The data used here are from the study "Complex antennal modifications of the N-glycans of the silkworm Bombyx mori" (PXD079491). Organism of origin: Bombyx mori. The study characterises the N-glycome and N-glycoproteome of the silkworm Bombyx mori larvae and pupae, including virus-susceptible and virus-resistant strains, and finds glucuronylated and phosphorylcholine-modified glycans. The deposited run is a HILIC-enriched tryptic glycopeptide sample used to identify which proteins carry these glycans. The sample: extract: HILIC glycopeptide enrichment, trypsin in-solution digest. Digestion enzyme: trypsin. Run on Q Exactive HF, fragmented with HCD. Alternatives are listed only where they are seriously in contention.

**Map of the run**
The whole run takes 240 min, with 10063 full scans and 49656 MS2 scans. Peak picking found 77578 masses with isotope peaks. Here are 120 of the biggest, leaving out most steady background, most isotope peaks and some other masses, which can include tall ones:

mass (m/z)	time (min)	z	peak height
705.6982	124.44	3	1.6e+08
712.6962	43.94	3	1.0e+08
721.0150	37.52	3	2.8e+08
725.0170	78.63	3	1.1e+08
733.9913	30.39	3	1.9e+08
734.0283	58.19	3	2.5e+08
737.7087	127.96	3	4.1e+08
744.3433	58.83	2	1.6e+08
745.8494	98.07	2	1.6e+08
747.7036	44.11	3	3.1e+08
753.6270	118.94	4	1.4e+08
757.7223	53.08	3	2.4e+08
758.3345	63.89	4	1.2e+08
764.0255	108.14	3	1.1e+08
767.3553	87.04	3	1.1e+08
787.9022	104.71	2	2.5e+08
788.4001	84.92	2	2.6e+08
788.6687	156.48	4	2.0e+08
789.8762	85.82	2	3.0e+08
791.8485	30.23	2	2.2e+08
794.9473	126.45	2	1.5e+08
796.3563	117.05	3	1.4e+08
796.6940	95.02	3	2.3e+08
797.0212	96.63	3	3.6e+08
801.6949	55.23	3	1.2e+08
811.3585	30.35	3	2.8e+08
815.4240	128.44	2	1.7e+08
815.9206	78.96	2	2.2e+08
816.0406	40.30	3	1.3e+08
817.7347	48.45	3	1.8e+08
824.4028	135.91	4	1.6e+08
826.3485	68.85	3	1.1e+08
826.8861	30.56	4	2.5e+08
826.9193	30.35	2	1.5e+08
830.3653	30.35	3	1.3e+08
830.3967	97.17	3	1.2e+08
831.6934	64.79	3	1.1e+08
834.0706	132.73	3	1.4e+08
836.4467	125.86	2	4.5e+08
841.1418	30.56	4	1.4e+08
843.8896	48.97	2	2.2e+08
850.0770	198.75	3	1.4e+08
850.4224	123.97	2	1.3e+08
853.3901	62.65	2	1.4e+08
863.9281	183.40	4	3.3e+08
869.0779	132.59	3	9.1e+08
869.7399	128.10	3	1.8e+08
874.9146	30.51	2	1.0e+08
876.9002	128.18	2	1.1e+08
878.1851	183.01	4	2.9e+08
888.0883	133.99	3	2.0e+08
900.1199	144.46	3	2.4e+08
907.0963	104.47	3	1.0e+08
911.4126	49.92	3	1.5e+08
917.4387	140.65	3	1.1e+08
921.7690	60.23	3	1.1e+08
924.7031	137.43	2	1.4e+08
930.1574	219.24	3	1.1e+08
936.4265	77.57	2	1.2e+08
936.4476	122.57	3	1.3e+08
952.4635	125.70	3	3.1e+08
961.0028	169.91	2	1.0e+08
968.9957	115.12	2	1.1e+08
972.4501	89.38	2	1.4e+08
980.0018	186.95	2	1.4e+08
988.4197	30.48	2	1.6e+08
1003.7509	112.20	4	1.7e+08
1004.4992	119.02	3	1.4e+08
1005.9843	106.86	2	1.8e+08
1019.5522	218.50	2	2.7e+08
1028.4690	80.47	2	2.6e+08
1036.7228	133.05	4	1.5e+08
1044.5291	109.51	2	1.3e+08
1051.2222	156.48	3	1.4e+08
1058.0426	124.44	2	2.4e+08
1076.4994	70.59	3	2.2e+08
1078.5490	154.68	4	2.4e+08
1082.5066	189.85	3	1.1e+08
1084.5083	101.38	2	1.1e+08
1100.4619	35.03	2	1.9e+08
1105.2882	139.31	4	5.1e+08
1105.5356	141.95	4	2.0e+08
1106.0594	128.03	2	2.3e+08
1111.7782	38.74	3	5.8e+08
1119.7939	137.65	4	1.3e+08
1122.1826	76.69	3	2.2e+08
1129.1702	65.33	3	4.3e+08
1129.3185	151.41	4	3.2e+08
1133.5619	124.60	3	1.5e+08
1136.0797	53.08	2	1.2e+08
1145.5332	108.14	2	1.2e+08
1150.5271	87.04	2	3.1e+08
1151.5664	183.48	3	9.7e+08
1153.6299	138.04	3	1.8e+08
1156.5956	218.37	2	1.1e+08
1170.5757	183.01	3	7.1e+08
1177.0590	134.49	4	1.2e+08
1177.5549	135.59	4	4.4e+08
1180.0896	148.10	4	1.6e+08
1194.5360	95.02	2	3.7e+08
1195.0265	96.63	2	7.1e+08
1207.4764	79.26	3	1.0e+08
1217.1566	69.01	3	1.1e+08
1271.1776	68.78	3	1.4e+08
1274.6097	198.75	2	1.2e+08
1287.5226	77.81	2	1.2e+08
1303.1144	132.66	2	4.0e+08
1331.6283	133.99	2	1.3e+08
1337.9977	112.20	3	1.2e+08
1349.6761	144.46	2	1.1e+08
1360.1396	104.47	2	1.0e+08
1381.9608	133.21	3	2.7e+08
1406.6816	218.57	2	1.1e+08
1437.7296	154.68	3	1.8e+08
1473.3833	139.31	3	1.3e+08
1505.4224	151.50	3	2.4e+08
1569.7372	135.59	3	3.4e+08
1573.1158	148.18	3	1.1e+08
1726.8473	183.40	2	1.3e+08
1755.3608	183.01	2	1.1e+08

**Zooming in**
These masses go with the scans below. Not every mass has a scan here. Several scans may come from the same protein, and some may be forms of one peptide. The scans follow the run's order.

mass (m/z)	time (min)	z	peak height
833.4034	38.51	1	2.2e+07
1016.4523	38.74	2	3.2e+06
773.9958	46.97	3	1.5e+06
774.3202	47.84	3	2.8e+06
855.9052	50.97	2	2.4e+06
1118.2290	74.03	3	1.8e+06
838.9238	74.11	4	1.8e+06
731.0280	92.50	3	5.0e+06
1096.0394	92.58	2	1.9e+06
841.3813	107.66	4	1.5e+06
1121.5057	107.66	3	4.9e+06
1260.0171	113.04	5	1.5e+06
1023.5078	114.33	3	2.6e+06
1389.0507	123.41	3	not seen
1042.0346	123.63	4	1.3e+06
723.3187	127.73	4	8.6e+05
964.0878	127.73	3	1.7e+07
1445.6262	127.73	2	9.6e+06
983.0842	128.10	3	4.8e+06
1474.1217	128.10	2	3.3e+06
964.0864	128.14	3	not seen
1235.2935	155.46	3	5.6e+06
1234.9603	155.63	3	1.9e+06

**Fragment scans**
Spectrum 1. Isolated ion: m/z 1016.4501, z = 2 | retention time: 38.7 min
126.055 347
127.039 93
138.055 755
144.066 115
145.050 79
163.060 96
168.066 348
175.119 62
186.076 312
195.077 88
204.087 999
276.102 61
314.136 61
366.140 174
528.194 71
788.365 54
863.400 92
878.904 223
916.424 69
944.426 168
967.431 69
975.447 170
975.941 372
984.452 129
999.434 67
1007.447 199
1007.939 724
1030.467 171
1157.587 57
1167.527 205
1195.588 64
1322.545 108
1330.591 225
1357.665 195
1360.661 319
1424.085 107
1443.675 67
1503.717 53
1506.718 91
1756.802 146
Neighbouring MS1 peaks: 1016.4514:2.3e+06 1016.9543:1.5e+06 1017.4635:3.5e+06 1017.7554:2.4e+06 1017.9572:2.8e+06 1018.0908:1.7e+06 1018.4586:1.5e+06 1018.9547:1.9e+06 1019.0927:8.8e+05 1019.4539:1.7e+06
Labelled peaks: {"y1": 175.119, "b2": 276.102, "int. PSE": 314.136, "y6": 788.365, "y14^2": 878.904, "y7": 916.424, "parent-CH4SO^2": 984.452, "parent-H2O^2": 1007.447, "parent-NH3^2": 1007.939, "y8": 1030.467, "y9": 1167.527, "y10": 1330.591, "y11": 1443.675, "y14": 1756.802}
Putative peptide: QM[Oxidation]PSEIYHNQNNEQQR
Confidence: 0.99
From: Uncharacterized protein (A0A8R2ATU7)

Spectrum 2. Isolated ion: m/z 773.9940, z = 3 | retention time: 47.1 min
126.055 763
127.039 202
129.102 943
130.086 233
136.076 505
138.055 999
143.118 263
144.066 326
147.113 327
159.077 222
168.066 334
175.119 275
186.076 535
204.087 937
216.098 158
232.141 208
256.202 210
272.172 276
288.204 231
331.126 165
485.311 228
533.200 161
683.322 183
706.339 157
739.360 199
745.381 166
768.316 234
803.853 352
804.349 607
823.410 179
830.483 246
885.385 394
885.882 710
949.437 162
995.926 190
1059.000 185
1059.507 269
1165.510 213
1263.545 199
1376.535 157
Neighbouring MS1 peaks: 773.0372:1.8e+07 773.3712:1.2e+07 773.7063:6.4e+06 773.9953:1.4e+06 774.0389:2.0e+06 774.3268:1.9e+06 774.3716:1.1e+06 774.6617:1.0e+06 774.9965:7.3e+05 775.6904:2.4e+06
Labelled peaks: {"immonium Y": 136.076, "b2": 159.077, "y1": 175.119, "b3": 216.098, "y2": 232.141, "b4": 331.126, "b6-H2O": 533.200, "y6": 683.322, "parent-NH3^3": 768.316, "y16^2": 803.853, "y16^2+i": 804.349, "y17^2": 885.385, "y17^2+i": 885.882}
Putative peptide: TGGDGYYGNGDVSEGAHHAENGR
Confidence: 0.90
From: Glycosyl-phosphatidyl-inositol-anchored protein (693083, Q2F695)

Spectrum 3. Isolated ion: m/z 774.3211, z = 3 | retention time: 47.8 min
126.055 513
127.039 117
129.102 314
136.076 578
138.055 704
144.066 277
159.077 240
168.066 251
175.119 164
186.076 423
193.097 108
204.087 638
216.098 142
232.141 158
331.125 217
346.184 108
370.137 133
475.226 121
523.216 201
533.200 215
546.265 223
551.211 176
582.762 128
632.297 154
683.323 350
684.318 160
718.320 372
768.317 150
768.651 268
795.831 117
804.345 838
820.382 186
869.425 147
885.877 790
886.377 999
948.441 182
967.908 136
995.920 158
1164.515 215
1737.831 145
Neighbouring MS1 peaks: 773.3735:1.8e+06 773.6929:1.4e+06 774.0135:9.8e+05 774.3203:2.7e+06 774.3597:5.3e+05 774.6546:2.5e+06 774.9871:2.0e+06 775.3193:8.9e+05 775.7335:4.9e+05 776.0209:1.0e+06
Against scan 2, this peptide measures about 0.98 Da heavier. Recurring here: scan 2's b2, b3, b4, y1, y2 and y6. Moved by the same mass, divided by the ion's charge: that scan's y16^2 to 804.345, y17^2 to 885.877.
Labelled peaks: {"immonium Y": 136.076, "b2": 159.077, "y1": 175.119, "b3": 216.098, "y2": 232.141, "b4": 331.125, "y3": 346.184, "b5-H2O": 370.137, "y4": 475.226, "a6": 523.216, "b6-H2O": 533.200, "y5": 546.265, "b6": 551.211, "y11^2": 582.762, "y12^2": 632.297, "y6": 683.323, "y14^2": 718.320, "parent-H2O^3": 768.317, "parent-NH3^3": 768.651, "y16-NH3^2": 795.831, "y16^2": 804.345, "y7": 820.382, "y17^2": 885.877, "y17^2+i": 886.377, "y9": 948.441, "y19^2": 995.920, "y11": 1164.515}
Putative peptide: TGGDGYYGN[Deamidated]GDVSEGAHHAENGR
Confidence: 0.98
From: Glycosyl-phosphatidyl-inositol-anchored protein (693083, Q2F695)

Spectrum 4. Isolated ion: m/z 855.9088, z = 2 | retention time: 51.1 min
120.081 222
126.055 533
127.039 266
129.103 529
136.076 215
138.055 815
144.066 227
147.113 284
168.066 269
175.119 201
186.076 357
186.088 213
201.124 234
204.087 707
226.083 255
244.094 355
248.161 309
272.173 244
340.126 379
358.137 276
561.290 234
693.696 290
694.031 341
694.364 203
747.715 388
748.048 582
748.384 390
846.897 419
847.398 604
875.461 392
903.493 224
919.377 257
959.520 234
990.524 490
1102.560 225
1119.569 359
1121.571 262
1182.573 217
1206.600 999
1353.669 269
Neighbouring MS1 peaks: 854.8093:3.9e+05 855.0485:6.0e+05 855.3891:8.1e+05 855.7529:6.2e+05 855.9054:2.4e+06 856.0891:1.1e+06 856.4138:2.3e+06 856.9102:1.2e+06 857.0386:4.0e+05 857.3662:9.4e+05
Labelled peaks: {"immonium F": 120.081, "y1-H2O": 129.103, "y1": 147.113, "b2-H2O": 226.083, "b2": 244.094, "y2": 248.161, "b3-H2O": 340.126, "b3": 358.137, "y5": 561.290, "parent-H2O^2": 846.897, "parent-H2O^2+i": 847.398, "y8": 903.493, "y9": 990.524, "y10": 1119.569, "y11": 1206.600, "y12": 1353.669}
Putative peptide: ENNFSESSVRPSETK
Confidence: 0.99
From: Uncharacterized protein (A0A8R2ATU7)

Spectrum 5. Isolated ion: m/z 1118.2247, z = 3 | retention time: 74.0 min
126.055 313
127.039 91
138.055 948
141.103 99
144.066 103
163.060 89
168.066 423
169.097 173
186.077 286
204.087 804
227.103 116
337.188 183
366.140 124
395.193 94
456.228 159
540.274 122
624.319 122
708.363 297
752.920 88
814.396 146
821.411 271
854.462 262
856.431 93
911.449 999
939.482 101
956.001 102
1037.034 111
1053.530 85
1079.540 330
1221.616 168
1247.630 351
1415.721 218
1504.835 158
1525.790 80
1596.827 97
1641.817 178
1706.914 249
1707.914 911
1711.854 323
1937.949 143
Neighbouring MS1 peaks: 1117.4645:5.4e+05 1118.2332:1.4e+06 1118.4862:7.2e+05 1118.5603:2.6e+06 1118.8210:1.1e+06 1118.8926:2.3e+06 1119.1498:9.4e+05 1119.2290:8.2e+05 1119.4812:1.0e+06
Labelled peaks: {"int. AP-CO": 141.103, "int. AP": 169.097, "int. PE": 227.103, "int. PAPA": 337.188, "int. PEPA": 395.193, "y8^2": 456.228, "y10^2": 540.274, "y12^2": 624.319, "y14^2": 708.363, "y7": 814.396, "y16^2": 821.411, "b19^2": 856.431, "y8": 911.449, "b23^2": 1053.530, "y10": 1079.540, "b27^2": 1221.616, "y12": 1247.630, "y14": 1415.721, "b17": 1525.790, "b18": 1596.827, "y16": 1641.817, "b19": 1711.854, "b21": 1937.949}
Putative peptide: AASTAAASAAPAKEEVVADPEPAPAPAPPPQESEK
Confidence: 0.60
From: THO complex subunit 2 (A0A8R2GAH1), if the peptide is right

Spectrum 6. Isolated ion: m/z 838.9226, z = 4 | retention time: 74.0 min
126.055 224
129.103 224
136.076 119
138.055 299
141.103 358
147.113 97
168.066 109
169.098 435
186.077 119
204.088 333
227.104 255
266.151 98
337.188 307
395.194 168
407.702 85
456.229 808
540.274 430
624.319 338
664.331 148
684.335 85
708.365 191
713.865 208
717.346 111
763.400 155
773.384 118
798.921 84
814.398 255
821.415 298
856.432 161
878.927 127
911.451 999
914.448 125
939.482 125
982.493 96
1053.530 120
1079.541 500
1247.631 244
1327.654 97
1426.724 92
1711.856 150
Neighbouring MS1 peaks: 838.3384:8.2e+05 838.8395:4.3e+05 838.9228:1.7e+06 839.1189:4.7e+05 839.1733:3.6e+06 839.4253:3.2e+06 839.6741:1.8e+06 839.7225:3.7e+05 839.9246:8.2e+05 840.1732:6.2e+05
Labelled peaks: {"y1-H2O": 129.103, "int. AP-CO": 141.103, "y1": 147.113, "int. AP": 169.098, "int. PE": 227.104, "int. PAP": 266.151, "int. PAPA": 337.188, "int. PEPA": 395.194, "y7^2": 407.702, "y8^2": 456.229, "y10^2": 540.274, "y12^2": 624.319, "b15^2": 664.331, "b9-H2O": 684.335, "y14^2": 708.365, "b16^2": 713.865, "y6": 717.346, "b17^2": 763.400, "b10": 773.384, "b18^2": 798.921, "y7": 814.398, "y16^2": 821.415, "b19^2": 856.432, "y17^2": 878.927, "y8": 911.451, "y18^2": 914.448, "y9": 982.493, "b23^2": 1053.530, "y10": 1079.541, "y12": 1247.631, "b15": 1327.654, "b16": 1426.724, "b19": 1711.856}
Putative peptide: AASTAAASAAPAKEEVVADPEPAPAPAPPPQESEK
Confidence: 0.90
From: THO complex subunit 2 (A0A8R2GAH1)

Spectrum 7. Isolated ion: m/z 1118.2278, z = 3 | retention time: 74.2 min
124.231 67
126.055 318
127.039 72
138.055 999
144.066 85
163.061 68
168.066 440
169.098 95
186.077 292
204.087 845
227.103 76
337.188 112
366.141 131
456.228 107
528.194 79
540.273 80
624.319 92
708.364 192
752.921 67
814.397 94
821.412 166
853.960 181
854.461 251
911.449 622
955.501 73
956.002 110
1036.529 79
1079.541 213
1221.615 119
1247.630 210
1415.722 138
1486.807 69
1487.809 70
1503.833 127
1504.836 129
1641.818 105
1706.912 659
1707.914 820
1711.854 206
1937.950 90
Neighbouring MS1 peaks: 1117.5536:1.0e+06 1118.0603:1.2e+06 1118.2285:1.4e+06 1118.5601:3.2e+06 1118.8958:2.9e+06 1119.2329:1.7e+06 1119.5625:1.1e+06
Same neutral mass as scan 6, at another charge and at about the same time. Shared peaks include scan 6's y8, y8^2, y10, y10^2, y12, y12^2, y14^2 and y16^2.
Labelled peaks: {"int. PAPA": 337.188, "y8^2": 456.228, "y10^2": 540.273, "y12^2": 624.319, "y14^2": 708.364, "y7": 814.397, "y16^2": 821.412, "y8": 911.449, "y10": 1079.541, "b27^2": 1221.615, "y12": 1247.630, "y14": 1415.722, "y16": 1641.818, "b19": 1711.854, "b21": 1937.950}
Putative peptide: AASTAAASAAPAKEEVVADPEPAPAPAPPPQESEK
Confidence: 0.60
From: THO complex subunit 2 (A0A8R2GAH1), if the peptide is right

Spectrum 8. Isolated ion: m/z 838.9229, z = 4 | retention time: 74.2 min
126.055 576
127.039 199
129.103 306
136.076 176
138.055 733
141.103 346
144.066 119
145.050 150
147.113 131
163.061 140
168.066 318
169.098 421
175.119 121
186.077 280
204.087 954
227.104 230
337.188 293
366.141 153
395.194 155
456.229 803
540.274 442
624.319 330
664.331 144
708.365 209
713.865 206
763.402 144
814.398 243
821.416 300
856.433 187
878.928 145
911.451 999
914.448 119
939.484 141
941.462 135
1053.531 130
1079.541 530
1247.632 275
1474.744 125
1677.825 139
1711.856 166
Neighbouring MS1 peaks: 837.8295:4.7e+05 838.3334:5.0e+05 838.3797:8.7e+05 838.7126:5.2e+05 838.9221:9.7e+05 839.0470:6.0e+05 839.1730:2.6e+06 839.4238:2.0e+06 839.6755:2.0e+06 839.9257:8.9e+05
Same precursor as scan 6 and at about the same time. The peaks in common include that scan's y10, y10^2, y12, y12^2, y14^2, y16^2, y17^2 and y18^2.
Labelled peaks: {"y1-H2O": 129.103, "int. AP-CO": 141.103, "y1": 147.113, "int. AP": 169.098, "int. PE": 227.104, "int. PAPA": 337.188, "int. PEPA": 395.194, "y8^2": 456.229, "y10^2": 540.274, "y12^2": 624.319, "b15^2": 664.331, "y14^2": 708.365, "b16^2": 713.865, "b17^2": 763.402, "y7": 814.398, "y16^2": 821.416, "b19^2": 856.433, "y17^2": 878.928, "y8": 911.451, "y18^2": 914.448, "b23^2": 1053.531, "y10": 1079.541, "y12": 1247.632, "b19": 1711.856}
Putative peptide: AASTAAASAAPAKEEVVADPEPAPAPAPPPQESEK
Confidence: 0.90
From: THO complex subunit 2 (A0A8R2GAH1)

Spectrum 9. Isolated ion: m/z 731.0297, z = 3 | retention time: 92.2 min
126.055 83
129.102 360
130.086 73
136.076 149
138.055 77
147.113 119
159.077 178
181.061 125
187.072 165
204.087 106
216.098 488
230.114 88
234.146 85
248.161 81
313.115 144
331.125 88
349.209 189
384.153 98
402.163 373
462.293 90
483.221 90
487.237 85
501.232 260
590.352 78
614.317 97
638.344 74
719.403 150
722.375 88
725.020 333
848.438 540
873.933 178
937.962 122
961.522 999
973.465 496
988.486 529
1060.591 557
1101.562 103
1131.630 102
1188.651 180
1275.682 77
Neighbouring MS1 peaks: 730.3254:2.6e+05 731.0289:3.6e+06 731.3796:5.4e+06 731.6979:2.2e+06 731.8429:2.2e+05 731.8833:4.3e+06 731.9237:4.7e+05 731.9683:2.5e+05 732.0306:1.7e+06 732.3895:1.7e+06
Labelled peaks: {"y1-H2O": 129.102, "y1-NH3": 130.086, "y1": 147.113, "b2": 216.098, "y2": 234.146, "y8^2": 487.237, "parent-H2O^3": 725.020, "y15^2": 873.933, "y16^2": 937.962, "y8": 973.465, "y17^2": 988.486, "y9": 1101.562}
Putative peptide: SQTQTEQTSVKPPWETESK
Confidence: 0.90
From: Uncharacterized protein (A0A8R2ATU7)
Probably mixed in: DASGAVIEEQITTK (2+), giving b2 187.072, y2 248.161, b4 331.125, y3 349.209, b5 402.163, y4 462.293, b6 501.232, y5 590.352, b7 614.317, y7 848.438, y8 961.522, y9 1060.591, y10 1131.630, y11 1188.651, y12 1275.682

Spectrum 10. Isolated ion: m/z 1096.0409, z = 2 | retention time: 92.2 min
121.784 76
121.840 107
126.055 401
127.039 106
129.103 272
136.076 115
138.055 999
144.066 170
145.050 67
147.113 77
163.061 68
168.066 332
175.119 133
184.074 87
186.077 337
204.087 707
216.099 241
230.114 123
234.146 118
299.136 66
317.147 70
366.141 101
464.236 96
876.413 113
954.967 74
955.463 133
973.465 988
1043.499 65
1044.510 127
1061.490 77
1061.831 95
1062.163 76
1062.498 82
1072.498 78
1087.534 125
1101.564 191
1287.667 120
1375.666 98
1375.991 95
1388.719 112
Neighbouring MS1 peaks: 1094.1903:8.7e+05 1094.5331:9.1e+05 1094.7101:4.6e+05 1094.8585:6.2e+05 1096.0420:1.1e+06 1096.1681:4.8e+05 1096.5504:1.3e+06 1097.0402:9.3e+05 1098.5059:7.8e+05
The same neutral mass as scan 9, in a different charge state and at about the same time. The peaks in common include that scan's b2, y1, y2, y8 and y9.
Labelled peaks: {"y1-H2O": 129.103, "y1": 147.113, "b2": 216.099, "y2": 234.146, "b3-H2O": 299.136, "b3": 317.147, "y4": 464.236, "y7": 876.413, "y8-H2O": 955.463, "y8": 973.465, "b10-H2O": 1072.498, "y9": 1101.564, "y11": 1287.667, "y12": 1388.719}
Putative peptide: SQTQTEQTSVKPPWETESK
Confidence: 0.99
From: Uncharacterized protein (A0A8R2ATU7)

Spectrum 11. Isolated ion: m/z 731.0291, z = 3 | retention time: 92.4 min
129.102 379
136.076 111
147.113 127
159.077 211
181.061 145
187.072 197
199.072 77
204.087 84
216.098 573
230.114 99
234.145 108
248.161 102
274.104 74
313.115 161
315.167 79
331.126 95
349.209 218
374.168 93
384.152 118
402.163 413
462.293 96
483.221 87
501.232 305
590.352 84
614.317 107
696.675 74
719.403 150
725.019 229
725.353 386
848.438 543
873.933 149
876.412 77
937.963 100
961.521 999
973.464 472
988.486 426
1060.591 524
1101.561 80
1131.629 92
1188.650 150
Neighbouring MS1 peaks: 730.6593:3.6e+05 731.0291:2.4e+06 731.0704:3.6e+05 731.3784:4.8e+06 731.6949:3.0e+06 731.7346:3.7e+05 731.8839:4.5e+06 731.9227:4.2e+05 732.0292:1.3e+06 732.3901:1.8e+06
The same neutral mass as scan 10, in a different charge state and at about the same time. The peaks in common include scan 10's b2, y1, y2, y7, y8 and y9.
Labelled peaks: {"y1-H2O": 129.102, "y1": 147.113, "b2-NH3": 199.072, "b2": 216.098, "y2": 234.145, "parent-H2O^3": 725.019, "parent-NH3^3": 725.353, "y15^2": 873.933, "y7": 876.412, "y16^2": 937.963, "y8": 973.464, "y17^2": 988.486, "y9": 1101.561}
Putative peptide: SQTQTEQTSVKPPWETESK
Confidence: 0.90
From: Uncharacterized protein (A0A8R2ATU7)
Probably mixed in: DASGAVIEEQITTK (2+), giving b2 187.072, y2 248.161, b3 274.104, b4 331.126, y3 349.209, b5 402.163, y4 462.293, b6 501.232, y5 590.352, b7 614.317, y7 848.438, y8 961.521, y9 1060.591, y10 1131.629, y11 1188.650

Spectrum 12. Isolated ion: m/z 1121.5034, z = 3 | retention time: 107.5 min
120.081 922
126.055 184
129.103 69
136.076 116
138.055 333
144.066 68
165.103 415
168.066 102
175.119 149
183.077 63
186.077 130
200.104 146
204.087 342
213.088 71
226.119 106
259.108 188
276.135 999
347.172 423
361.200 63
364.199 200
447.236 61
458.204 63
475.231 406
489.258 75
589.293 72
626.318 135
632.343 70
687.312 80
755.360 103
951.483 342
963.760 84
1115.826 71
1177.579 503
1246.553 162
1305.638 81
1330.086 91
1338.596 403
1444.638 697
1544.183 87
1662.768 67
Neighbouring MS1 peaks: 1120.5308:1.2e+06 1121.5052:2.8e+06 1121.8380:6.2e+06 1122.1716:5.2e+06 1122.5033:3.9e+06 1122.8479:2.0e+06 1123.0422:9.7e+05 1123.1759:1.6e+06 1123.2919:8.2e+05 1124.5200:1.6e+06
Labelled peaks: {"immonium F": 120.081, "immonium Y": 136.076, "y1": 175.119, "int. QA": 200.104, "int. PD": 213.088, "int. QP": 226.119, "b2-NH3": 259.108, "b2": 276.135, "b3": 347.172, "y2": 361.200, "a4": 447.236, "b4-NH3": 458.204, "b4": 475.231, "y3": 489.258, "y9^2": 589.293, "y4": 626.318, "b6": 687.312, "y5": 755.360, "y7": 951.483, "parent-NH3^3": 1115.826, "y9": 1177.579, "y19^2": 1246.553, "y10": 1305.638, "y21-NH3^2": 1330.086, "y21^2": 1338.596, "y23^2": 1444.638, "y25^2": 1544.183, "y13": 1662.768}
Putative peptide: FQAQPDPSPQYYYDNNEQPEPVEHQWR
Confidence: 0.99
From: Uncharacterized protein (A0A8R2ATU7)

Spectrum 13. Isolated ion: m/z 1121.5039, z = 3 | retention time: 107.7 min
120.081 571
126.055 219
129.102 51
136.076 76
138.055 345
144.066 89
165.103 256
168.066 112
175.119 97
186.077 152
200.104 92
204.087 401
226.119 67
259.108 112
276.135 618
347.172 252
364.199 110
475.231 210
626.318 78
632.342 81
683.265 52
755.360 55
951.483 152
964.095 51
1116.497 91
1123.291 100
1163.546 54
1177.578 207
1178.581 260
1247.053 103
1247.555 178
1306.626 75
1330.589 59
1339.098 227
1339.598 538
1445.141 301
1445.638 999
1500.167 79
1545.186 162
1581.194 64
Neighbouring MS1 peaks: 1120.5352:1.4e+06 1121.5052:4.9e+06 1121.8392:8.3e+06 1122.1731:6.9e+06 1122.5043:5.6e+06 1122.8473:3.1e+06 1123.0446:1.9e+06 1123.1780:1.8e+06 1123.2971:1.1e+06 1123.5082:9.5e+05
Same precursor as scan 12 and at about the same time. The peaks in common include scan 12's b2, b3, b4, y1, y4, y5, y7 and y9.
Labelled peaks: {"immonium F": 120.081, "immonium Y": 136.076, "y1": 175.119, "b2-NH3": 259.108, "b2": 276.135, "b3": 347.172, "b4": 475.231, "y4": 626.318, "y5": 755.360, "y7": 951.483, "y9": 1177.578, "y9+i": 1178.581}
Putative peptide: FQAQPDPSPQYYYDNNEQPEPVEHQWR
Confidence: 0.90
From: Uncharacterized protein (A0A8R2ATU7)

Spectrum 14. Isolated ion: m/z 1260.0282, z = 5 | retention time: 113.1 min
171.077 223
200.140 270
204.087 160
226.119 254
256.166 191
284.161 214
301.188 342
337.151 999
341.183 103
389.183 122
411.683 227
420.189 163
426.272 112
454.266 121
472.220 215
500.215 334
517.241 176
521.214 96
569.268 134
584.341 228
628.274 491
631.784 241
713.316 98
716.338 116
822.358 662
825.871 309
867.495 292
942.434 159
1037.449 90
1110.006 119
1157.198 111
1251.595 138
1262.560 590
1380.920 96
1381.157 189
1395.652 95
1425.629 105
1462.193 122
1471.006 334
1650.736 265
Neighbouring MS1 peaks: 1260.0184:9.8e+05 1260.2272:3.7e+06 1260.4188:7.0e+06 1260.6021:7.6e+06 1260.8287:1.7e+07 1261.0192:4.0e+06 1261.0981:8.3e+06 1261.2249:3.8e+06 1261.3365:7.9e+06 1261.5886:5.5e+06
Labelled peaks: none made
Putative peptide: no peptide assigned

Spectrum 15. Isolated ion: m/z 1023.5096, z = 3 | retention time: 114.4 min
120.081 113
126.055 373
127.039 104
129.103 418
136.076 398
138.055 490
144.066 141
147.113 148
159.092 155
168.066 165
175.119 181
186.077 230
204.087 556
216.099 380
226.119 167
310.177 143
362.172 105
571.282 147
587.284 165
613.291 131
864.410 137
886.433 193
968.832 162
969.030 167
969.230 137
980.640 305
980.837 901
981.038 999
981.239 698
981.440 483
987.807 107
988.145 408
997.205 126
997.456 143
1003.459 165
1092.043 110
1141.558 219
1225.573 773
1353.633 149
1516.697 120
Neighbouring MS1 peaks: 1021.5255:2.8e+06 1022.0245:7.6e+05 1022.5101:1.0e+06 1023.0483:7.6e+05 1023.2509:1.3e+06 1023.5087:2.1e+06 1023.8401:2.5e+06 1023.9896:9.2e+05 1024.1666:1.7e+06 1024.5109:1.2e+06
Labelled peaks: {"immonium Y": 136.076, "y1": 175.119, "b3": 362.172, "b5": 587.284, "y10^2": 613.291, "y7": 864.410, "b8": 886.433, "y18^2": 1092.043, "y10": 1225.573, "y11": 1353.633, "y12": 1516.697}
Putative peptide: PYTPQPTTPILQSQYQPTYTETTQER
Confidence: 0.90
From: Uncharacterized protein (A0A8R2ATU7)

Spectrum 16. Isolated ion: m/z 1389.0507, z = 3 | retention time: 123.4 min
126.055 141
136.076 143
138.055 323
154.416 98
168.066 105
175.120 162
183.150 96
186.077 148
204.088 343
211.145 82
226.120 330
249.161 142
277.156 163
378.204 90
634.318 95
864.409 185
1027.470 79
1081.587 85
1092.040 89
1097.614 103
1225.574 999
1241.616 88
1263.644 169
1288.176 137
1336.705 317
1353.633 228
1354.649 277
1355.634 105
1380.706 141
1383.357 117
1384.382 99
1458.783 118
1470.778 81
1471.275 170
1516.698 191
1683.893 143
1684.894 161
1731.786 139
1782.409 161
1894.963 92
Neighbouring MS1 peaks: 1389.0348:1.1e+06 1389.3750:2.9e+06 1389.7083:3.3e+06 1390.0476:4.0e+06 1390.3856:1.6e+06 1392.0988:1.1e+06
Against scan 15, the neutral mass is about 1096.62 Da heavier. Shared peaks include scan 15's y1, y7, y10, y11, y12 and y18^2. Moved by the same mass: that scan's b3 to 1458.783 (b12 here), b5 to 1683.893 (b14 here).
Labelled peaks: {"immonium Y": 136.076, "y1": 175.120, "int. PI-CO": 183.150, "int. PI": 211.145, "int. PQ": 226.120, "a2": 249.161, "b2": 277.156, "b3": 378.204, "y5": 634.318, "y7": 864.409, "y8": 1027.470, "y18^2": 1092.040, "b9": 1097.614, "y10": 1225.574, "y21^2": 1241.616, "y11": 1353.633, "parent-NH3^3": 1383.357, "b12": 1458.783, "b25^2": 1470.778, "b25^2+i": 1471.275, "y12": 1516.698, "b14": 1683.893, "b14+i": 1684.894, "y14": 1731.786}
Putative peptide: IYTPQPIQRPYTPQPTTPILQSQYQPTYTETTQER
Confidence: 0.90
From: Uncharacterized protein (A0A8R2ATU7)

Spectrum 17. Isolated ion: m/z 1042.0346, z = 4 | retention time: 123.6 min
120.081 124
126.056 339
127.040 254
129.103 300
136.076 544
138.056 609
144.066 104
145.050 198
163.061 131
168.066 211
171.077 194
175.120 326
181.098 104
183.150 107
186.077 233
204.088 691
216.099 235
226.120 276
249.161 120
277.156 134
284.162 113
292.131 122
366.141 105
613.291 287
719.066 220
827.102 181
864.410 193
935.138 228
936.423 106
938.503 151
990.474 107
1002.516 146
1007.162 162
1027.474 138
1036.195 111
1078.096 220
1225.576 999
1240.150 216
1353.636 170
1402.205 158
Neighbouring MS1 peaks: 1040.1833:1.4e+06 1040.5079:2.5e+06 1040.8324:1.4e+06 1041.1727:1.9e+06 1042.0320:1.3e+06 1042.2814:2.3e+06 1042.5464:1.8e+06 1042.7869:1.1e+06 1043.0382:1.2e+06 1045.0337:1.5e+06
The same neutral mass as scan 16, in a different charge state and at about the same time. Shared peaks include scan 16's b2, y1, y7, y8, y10 and y11.
Labelled peaks: {"immonium Y": 136.076, "y1": 175.120, "a2": 249.161, "b2": 277.156, "y10^2": 613.291, "y7": 864.410, "y8": 1027.474, "y10": 1225.576, "y11": 1353.636}
Putative peptide: IYTPQPIQRPYTPQPTTPILQSQYQPTYTETTQER
Confidence: 0.60
From: Uncharacterized protein (A0A8R2ATU7), if the peptide is right

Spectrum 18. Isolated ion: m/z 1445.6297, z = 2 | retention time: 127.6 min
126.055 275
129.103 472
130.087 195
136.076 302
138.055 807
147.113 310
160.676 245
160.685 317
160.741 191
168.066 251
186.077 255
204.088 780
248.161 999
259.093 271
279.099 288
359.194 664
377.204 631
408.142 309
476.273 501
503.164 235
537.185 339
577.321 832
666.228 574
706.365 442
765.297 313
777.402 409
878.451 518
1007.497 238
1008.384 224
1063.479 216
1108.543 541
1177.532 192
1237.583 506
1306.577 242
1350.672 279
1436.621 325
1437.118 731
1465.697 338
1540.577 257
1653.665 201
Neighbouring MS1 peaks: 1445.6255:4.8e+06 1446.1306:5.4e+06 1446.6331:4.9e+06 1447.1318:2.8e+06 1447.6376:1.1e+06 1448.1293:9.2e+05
Labelled peaks: {"y1-H2O": 129.103, "y1-NH3": 130.087, "immonium Y": 136.076, "y1": 147.113, "y2": 248.161, "int. EE": 259.093, "b2": 279.099, "y3-H2O": 359.194, "y3": 377.204, "b3": 408.142, "y4": 476.273, "int. DEEE": 503.164, "b4": 537.185, "y5": 577.321, "b5": 666.228, "y6": 706.365, "b6": 765.297, "y7": 777.402, "y8": 878.451, "y9": 1007.497, "b8": 1008.384, "y18^2": 1063.479, "y10": 1108.543, "y20^2": 1177.532, "y11": 1237.583, "y22^2": 1306.577, "y12": 1350.672, "parent-H2O^2": 1436.621, "parent-NH3^2": 1437.118, "y13": 1465.697, "b12": 1540.577, "b13": 1653.665}
Putative peptide: YDEEEVNEEC[Carbamidomethyl]KDIETETAETVETK
Confidence: 0.99
From: Uncharacterized protein (A0A8R2ATU7)

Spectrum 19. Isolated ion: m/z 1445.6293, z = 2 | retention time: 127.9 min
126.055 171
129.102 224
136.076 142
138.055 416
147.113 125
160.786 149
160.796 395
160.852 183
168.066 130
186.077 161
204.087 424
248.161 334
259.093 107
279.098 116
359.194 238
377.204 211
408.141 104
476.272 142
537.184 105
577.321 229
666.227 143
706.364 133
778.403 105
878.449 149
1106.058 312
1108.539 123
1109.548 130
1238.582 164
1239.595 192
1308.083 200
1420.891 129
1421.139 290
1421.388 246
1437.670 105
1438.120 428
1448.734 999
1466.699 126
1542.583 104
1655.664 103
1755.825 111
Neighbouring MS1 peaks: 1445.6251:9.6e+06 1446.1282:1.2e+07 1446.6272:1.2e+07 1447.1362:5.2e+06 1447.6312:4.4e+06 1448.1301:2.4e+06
The same precursor as scan 18 and at about the same time. The peaks in common include scan 18's y1, y2, y3, y4, y5, y6, y8 and y10.
Labelled peaks: {"y1-H2O": 129.102, "immonium Y": 136.076, "y1": 147.113, "y2": 248.161, "b2": 279.098, "y3-H2O": 359.194, "y3": 377.204, "b3": 408.141, "y4": 476.272, "b4": 537.184, "y5": 577.321, "b5": 666.227, "y6": 706.364, "y8": 878.449, "y10": 1108.539, "y10+i": 1109.548}
Putative peptide: YDEEEVNEEC[Carbamidomethyl]KDIETETAETVETK
Confidence: 0.99
From: Uncharacterized protein (A0A8R2ATU7)

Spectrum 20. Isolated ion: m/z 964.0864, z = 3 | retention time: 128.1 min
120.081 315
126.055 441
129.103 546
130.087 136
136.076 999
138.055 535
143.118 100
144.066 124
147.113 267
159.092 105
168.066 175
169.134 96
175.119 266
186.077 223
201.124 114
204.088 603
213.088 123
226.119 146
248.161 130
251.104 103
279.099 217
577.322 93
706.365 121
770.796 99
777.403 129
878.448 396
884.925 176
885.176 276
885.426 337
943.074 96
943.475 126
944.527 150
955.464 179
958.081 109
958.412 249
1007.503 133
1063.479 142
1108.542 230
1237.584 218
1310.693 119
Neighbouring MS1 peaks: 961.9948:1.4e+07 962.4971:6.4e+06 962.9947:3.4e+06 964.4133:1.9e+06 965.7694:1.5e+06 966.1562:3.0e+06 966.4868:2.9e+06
The same neutral mass as scan 19, in a different charge state and at about the same time. The peaks in common include that scan's b2, y1, y2, y5, y6, y8 and y10.
Labelled peaks: {"y1-H2O": 129.103, "y1-NH3": 130.087, "immonium Y": 136.076, "y1": 147.113, "int. TV": 201.124, "y2": 248.161, "a2": 251.104, "b2": 279.099, "y5": 577.322, "y6": 706.365, "b12^2": 770.796, "y7": 777.403, "y8": 878.448, "parent-H2O^3": 958.081, "parent-NH3^3": 958.412, "y18^2": 1063.479, "y10": 1108.542, "y11": 1237.584}
Putative peptide: YDEEEVNEEC[Carbamidomethyl]KDIETETAETVETK
Confidence: 0.99
From: Uncharacterized protein (A0A8R2ATU7)

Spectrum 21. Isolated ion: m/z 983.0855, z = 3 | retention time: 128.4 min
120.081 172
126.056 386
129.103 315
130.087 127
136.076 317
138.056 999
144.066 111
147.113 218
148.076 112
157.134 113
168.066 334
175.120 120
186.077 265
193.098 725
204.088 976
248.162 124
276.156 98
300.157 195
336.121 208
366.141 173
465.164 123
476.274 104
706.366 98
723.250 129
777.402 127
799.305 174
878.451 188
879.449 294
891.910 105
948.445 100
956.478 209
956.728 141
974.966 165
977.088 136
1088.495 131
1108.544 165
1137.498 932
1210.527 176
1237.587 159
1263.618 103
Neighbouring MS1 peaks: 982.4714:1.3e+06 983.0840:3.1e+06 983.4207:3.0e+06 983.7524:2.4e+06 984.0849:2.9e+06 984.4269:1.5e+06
Relative to scan 18, the neutral mass is about 56.99 Da heavier. The peaks in common include scan 18's y1, y2, y4, y6, y7, y8, y10 and y11.
Labelled peaks: {"y1-H2O": 129.103, "y1-NH3": 130.087, "immonium Y": 136.076, "y1": 147.113, "a1": 193.098, "y2": 248.162, "b2": 336.121, "b3": 465.164, "y4": 476.274, "y6": 706.366, "b5": 723.250, "y7": 777.402, "b12^2": 799.305, "y8": 878.451, "parent-H2O^3": 977.088, "y10": 1108.544, "y11": 1237.587}
Putative peptide: [Carbamidomethyl]-YDEEEVNEEC[Carbamidomethyl]KDIETETAETVETK
Confidence: 0.70
From: Uncharacterized protein (A0A8R2ATU7), if the peptide is right

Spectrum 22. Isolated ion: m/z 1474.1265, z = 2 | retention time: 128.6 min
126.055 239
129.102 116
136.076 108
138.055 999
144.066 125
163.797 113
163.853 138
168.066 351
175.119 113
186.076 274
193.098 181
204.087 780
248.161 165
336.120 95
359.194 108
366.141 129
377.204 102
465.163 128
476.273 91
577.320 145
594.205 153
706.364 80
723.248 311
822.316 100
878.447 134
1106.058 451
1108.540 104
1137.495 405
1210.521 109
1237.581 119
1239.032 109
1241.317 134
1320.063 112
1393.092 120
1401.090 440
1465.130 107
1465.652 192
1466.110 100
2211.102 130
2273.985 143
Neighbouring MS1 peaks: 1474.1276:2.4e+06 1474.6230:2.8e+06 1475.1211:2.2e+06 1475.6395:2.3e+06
Relative to scan 18, the neutral mass is about 56.99 Da heavier. Recurring here: that scan's y2, y3, y4, y5, y6, y8, y10 and y11.
Labelled peaks: {"y1-H2O": 129.102, "immonium Y": 136.076, "a1": 193.098, "y2": 248.161, "b2": 336.120, "y3-H2O": 359.194, "y3": 377.204, "b3": 465.163, "y4": 476.273, "y5": 577.320, "b4": 594.205, "y6": 706.364, "b5": 723.248, "b6": 822.316, "y8": 878.447, "y10": 1108.540, "y11": 1237.581, "b23^2": 1401.090, "parent-H2O^2": 1465.130}
Putative peptide: [Carbamidomethyl]-YDEEEVNEEC[Carbamidomethyl]KDIETETAETVETK
Confidence: 0.70
From: Uncharacterized protein (A0A8R2ATU7), if the peptide is right

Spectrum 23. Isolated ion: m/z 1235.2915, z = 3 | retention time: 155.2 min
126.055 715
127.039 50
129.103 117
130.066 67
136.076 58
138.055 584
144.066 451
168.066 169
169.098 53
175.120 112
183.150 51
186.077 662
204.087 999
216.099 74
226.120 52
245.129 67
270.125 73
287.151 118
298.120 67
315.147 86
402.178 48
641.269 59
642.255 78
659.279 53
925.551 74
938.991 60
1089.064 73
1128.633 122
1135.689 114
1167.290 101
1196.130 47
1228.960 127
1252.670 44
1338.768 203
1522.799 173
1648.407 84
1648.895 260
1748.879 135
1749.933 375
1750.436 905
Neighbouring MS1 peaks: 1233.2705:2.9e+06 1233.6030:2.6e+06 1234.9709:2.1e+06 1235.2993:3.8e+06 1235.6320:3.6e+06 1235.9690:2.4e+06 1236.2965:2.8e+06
Labelled peaks: {"immonium Y": 136.076, "y1": 175.120, "a2": 287.151, "b2-NH3": 298.120, "b2": 315.147, "b3": 402.178, "b5-H2O": 641.269, "b5-NH3": 642.255, "b5": 659.279, "y15^2": 938.991, "y18^2": 1089.064, "y20^2": 1196.130, "parent-H2O^3": 1228.960, "y21^2": 1252.670, "y26^2": 1522.799, "y14": 1748.879}
Putative peptide: QWSQEPQSEVLTISNVKPSSITNQQWYQQIR at M+1
Confidence: 0.90
From: Uncharacterized protein (A0A8R2ATU7)

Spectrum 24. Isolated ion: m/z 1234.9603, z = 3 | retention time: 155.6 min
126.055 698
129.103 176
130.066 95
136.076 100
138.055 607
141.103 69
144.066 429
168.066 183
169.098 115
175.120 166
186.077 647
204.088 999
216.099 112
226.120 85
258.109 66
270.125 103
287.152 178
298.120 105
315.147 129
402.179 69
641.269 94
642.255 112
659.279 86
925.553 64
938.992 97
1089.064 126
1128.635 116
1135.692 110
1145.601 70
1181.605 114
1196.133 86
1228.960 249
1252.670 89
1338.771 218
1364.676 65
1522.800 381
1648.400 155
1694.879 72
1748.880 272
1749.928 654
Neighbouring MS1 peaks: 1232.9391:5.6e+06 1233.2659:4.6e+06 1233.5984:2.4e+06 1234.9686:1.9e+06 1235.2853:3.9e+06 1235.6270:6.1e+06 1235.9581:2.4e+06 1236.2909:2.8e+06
Labelled peaks: {"immonium Y": 136.076, "y1": 175.120, "a2": 287.152, "b2-NH3": 298.120, "b2": 315.147, "b3": 402.179, "b5-H2O": 641.269, "b5-NH3": 642.255, "b5": 659.279, "y15^2": 938.992, "y18^2": 1089.064, "y19^2": 1145.601, "y20^2": 1196.133, "parent-H2O^3": 1228.960, "y21^2": 1252.670, "y10": 1364.676, "y26^2": 1522.800, "y29^2": 1694.879, "y14": 1748.880}
Putative peptide: QWSQEPQSEVLTISNVKPSSITNQQWYQQIR
Confidence: 0.90
From: Uncharacterized protein (A0A8R2ATU7)

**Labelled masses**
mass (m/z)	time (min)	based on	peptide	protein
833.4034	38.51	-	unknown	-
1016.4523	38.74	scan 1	QM[Oxidation]PSEIYHNQNNEQQR	Uncharacterized protein (A0A8R2ATU7)
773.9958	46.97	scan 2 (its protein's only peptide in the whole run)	TGGDGYYGNGDVSEGAHHAENGR	Glycosyl-phosphatidyl-inositol-anchored protein (Q2F695) (rests on one peptide)
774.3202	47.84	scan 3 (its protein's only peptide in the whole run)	TGGDGYYGN[Deamidated]GDVSEGAHHAENGR	Glycosyl-phosphatidyl-inositol-anchored protein (Q2F695) (rests on one peptide)
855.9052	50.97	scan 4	ENNFSESSVRPSETK	Uncharacterized protein (A0A8R2ATU7)
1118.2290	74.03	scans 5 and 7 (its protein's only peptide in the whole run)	AASTAAASAAPAKEEVVADPEPAPAPAPPPQESEK (uncertain)	THO complex subunit 2 (A0A8R2GAH1), if the peptide is right (rests on one peptide)
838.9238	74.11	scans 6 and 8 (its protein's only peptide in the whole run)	AASTAAASAAPAKEEVVADPEPAPAPAPPPQESEK	THO complex subunit 2 (A0A8R2GAH1) (rests on one peptide)
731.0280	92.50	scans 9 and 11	SQTQTEQTSVKPPWETESK	Uncharacterized protein (A0A8R2ATU7)
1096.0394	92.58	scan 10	SQTQTEQTSVKPPWETESK	Uncharacterized protein (A0A8R2ATU7)
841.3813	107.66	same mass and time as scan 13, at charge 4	FQAQPDPSPQYYYDNNEQPEPVEHQWR	Uncharacterized protein (A0A8R2ATU7)
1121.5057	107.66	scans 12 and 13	FQAQPDPSPQYYYDNNEQPEPVEHQWR	Uncharacterized protein (A0A8R2ATU7)
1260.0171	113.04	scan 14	unknown	-
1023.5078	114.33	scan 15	PYTPQPTTPILQSQYQPTYTETTQER	Uncharacterized protein (A0A8R2ATU7)
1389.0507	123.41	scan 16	IYTPQPIQRPYTPQPTTPILQSQYQPTYTETTQER	Uncharacterized protein (A0A8R2ATU7)
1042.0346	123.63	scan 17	IYTPQPIQRPYTPQPTTPILQSQYQPTYTETTQER (uncertain)	Uncharacterized protein (A0A8R2ATU7), if the peptide is right
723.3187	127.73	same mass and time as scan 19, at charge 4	YDEEEVNEEC[Carbamidomethyl]KDIETETAETVETK	Uncharacterized protein (A0A8R2ATU7)
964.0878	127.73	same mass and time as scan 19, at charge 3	YDEEEVNEEC[Carbamidomethyl]KDIETETAETVETK	Uncharacterized protein (A0A8R2ATU7)
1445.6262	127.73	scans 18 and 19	YDEEEVNEEC[Carbamidomethyl]KDIETETAETVETK	Uncharacterized protein (A0A8R2ATU7)
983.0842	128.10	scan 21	[Carbamidomethyl]-YDEEEVNEEC[Carbamidomethyl]KDIETETAETVETK (uncertain)	Uncharacterized protein (A0A8R2ATU7), if the peptide is right
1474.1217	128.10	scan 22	[Carbamidomethyl]-YDEEEVNEEC[Carbamidomethyl]KDIETETAETVETK (uncertain)	Uncharacterized protein (A0A8R2ATU7), if the peptide is right
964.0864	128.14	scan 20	YDEEEVNEEC[Carbamidomethyl]KDIETETAETVETK	Uncharacterized protein (A0A8R2ATU7)
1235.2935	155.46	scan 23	QWSQEPQSEVLTISNVKPSSITNQQWYQQIR at M+1	Uncharacterized protein (A0A8R2ATU7)
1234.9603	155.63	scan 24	QWSQEPQSEVLTISNVKPSSITNQQWYQQIR	Uncharacterized protein (A0A8R2ATU7)

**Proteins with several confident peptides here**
- Scans 1, 4, 9, 10, 11, 12, 13, 15, 16, 18, 19, 20, 23 and 24: 8 peptides of Uncharacterized protein (A0A8R2ATU7). These scans cover residues 601-639, 793-839, 921-955, 1114-1140 and 1150-1168 of its 1321 residues. Scans 17, 21 and 22 may belong here too.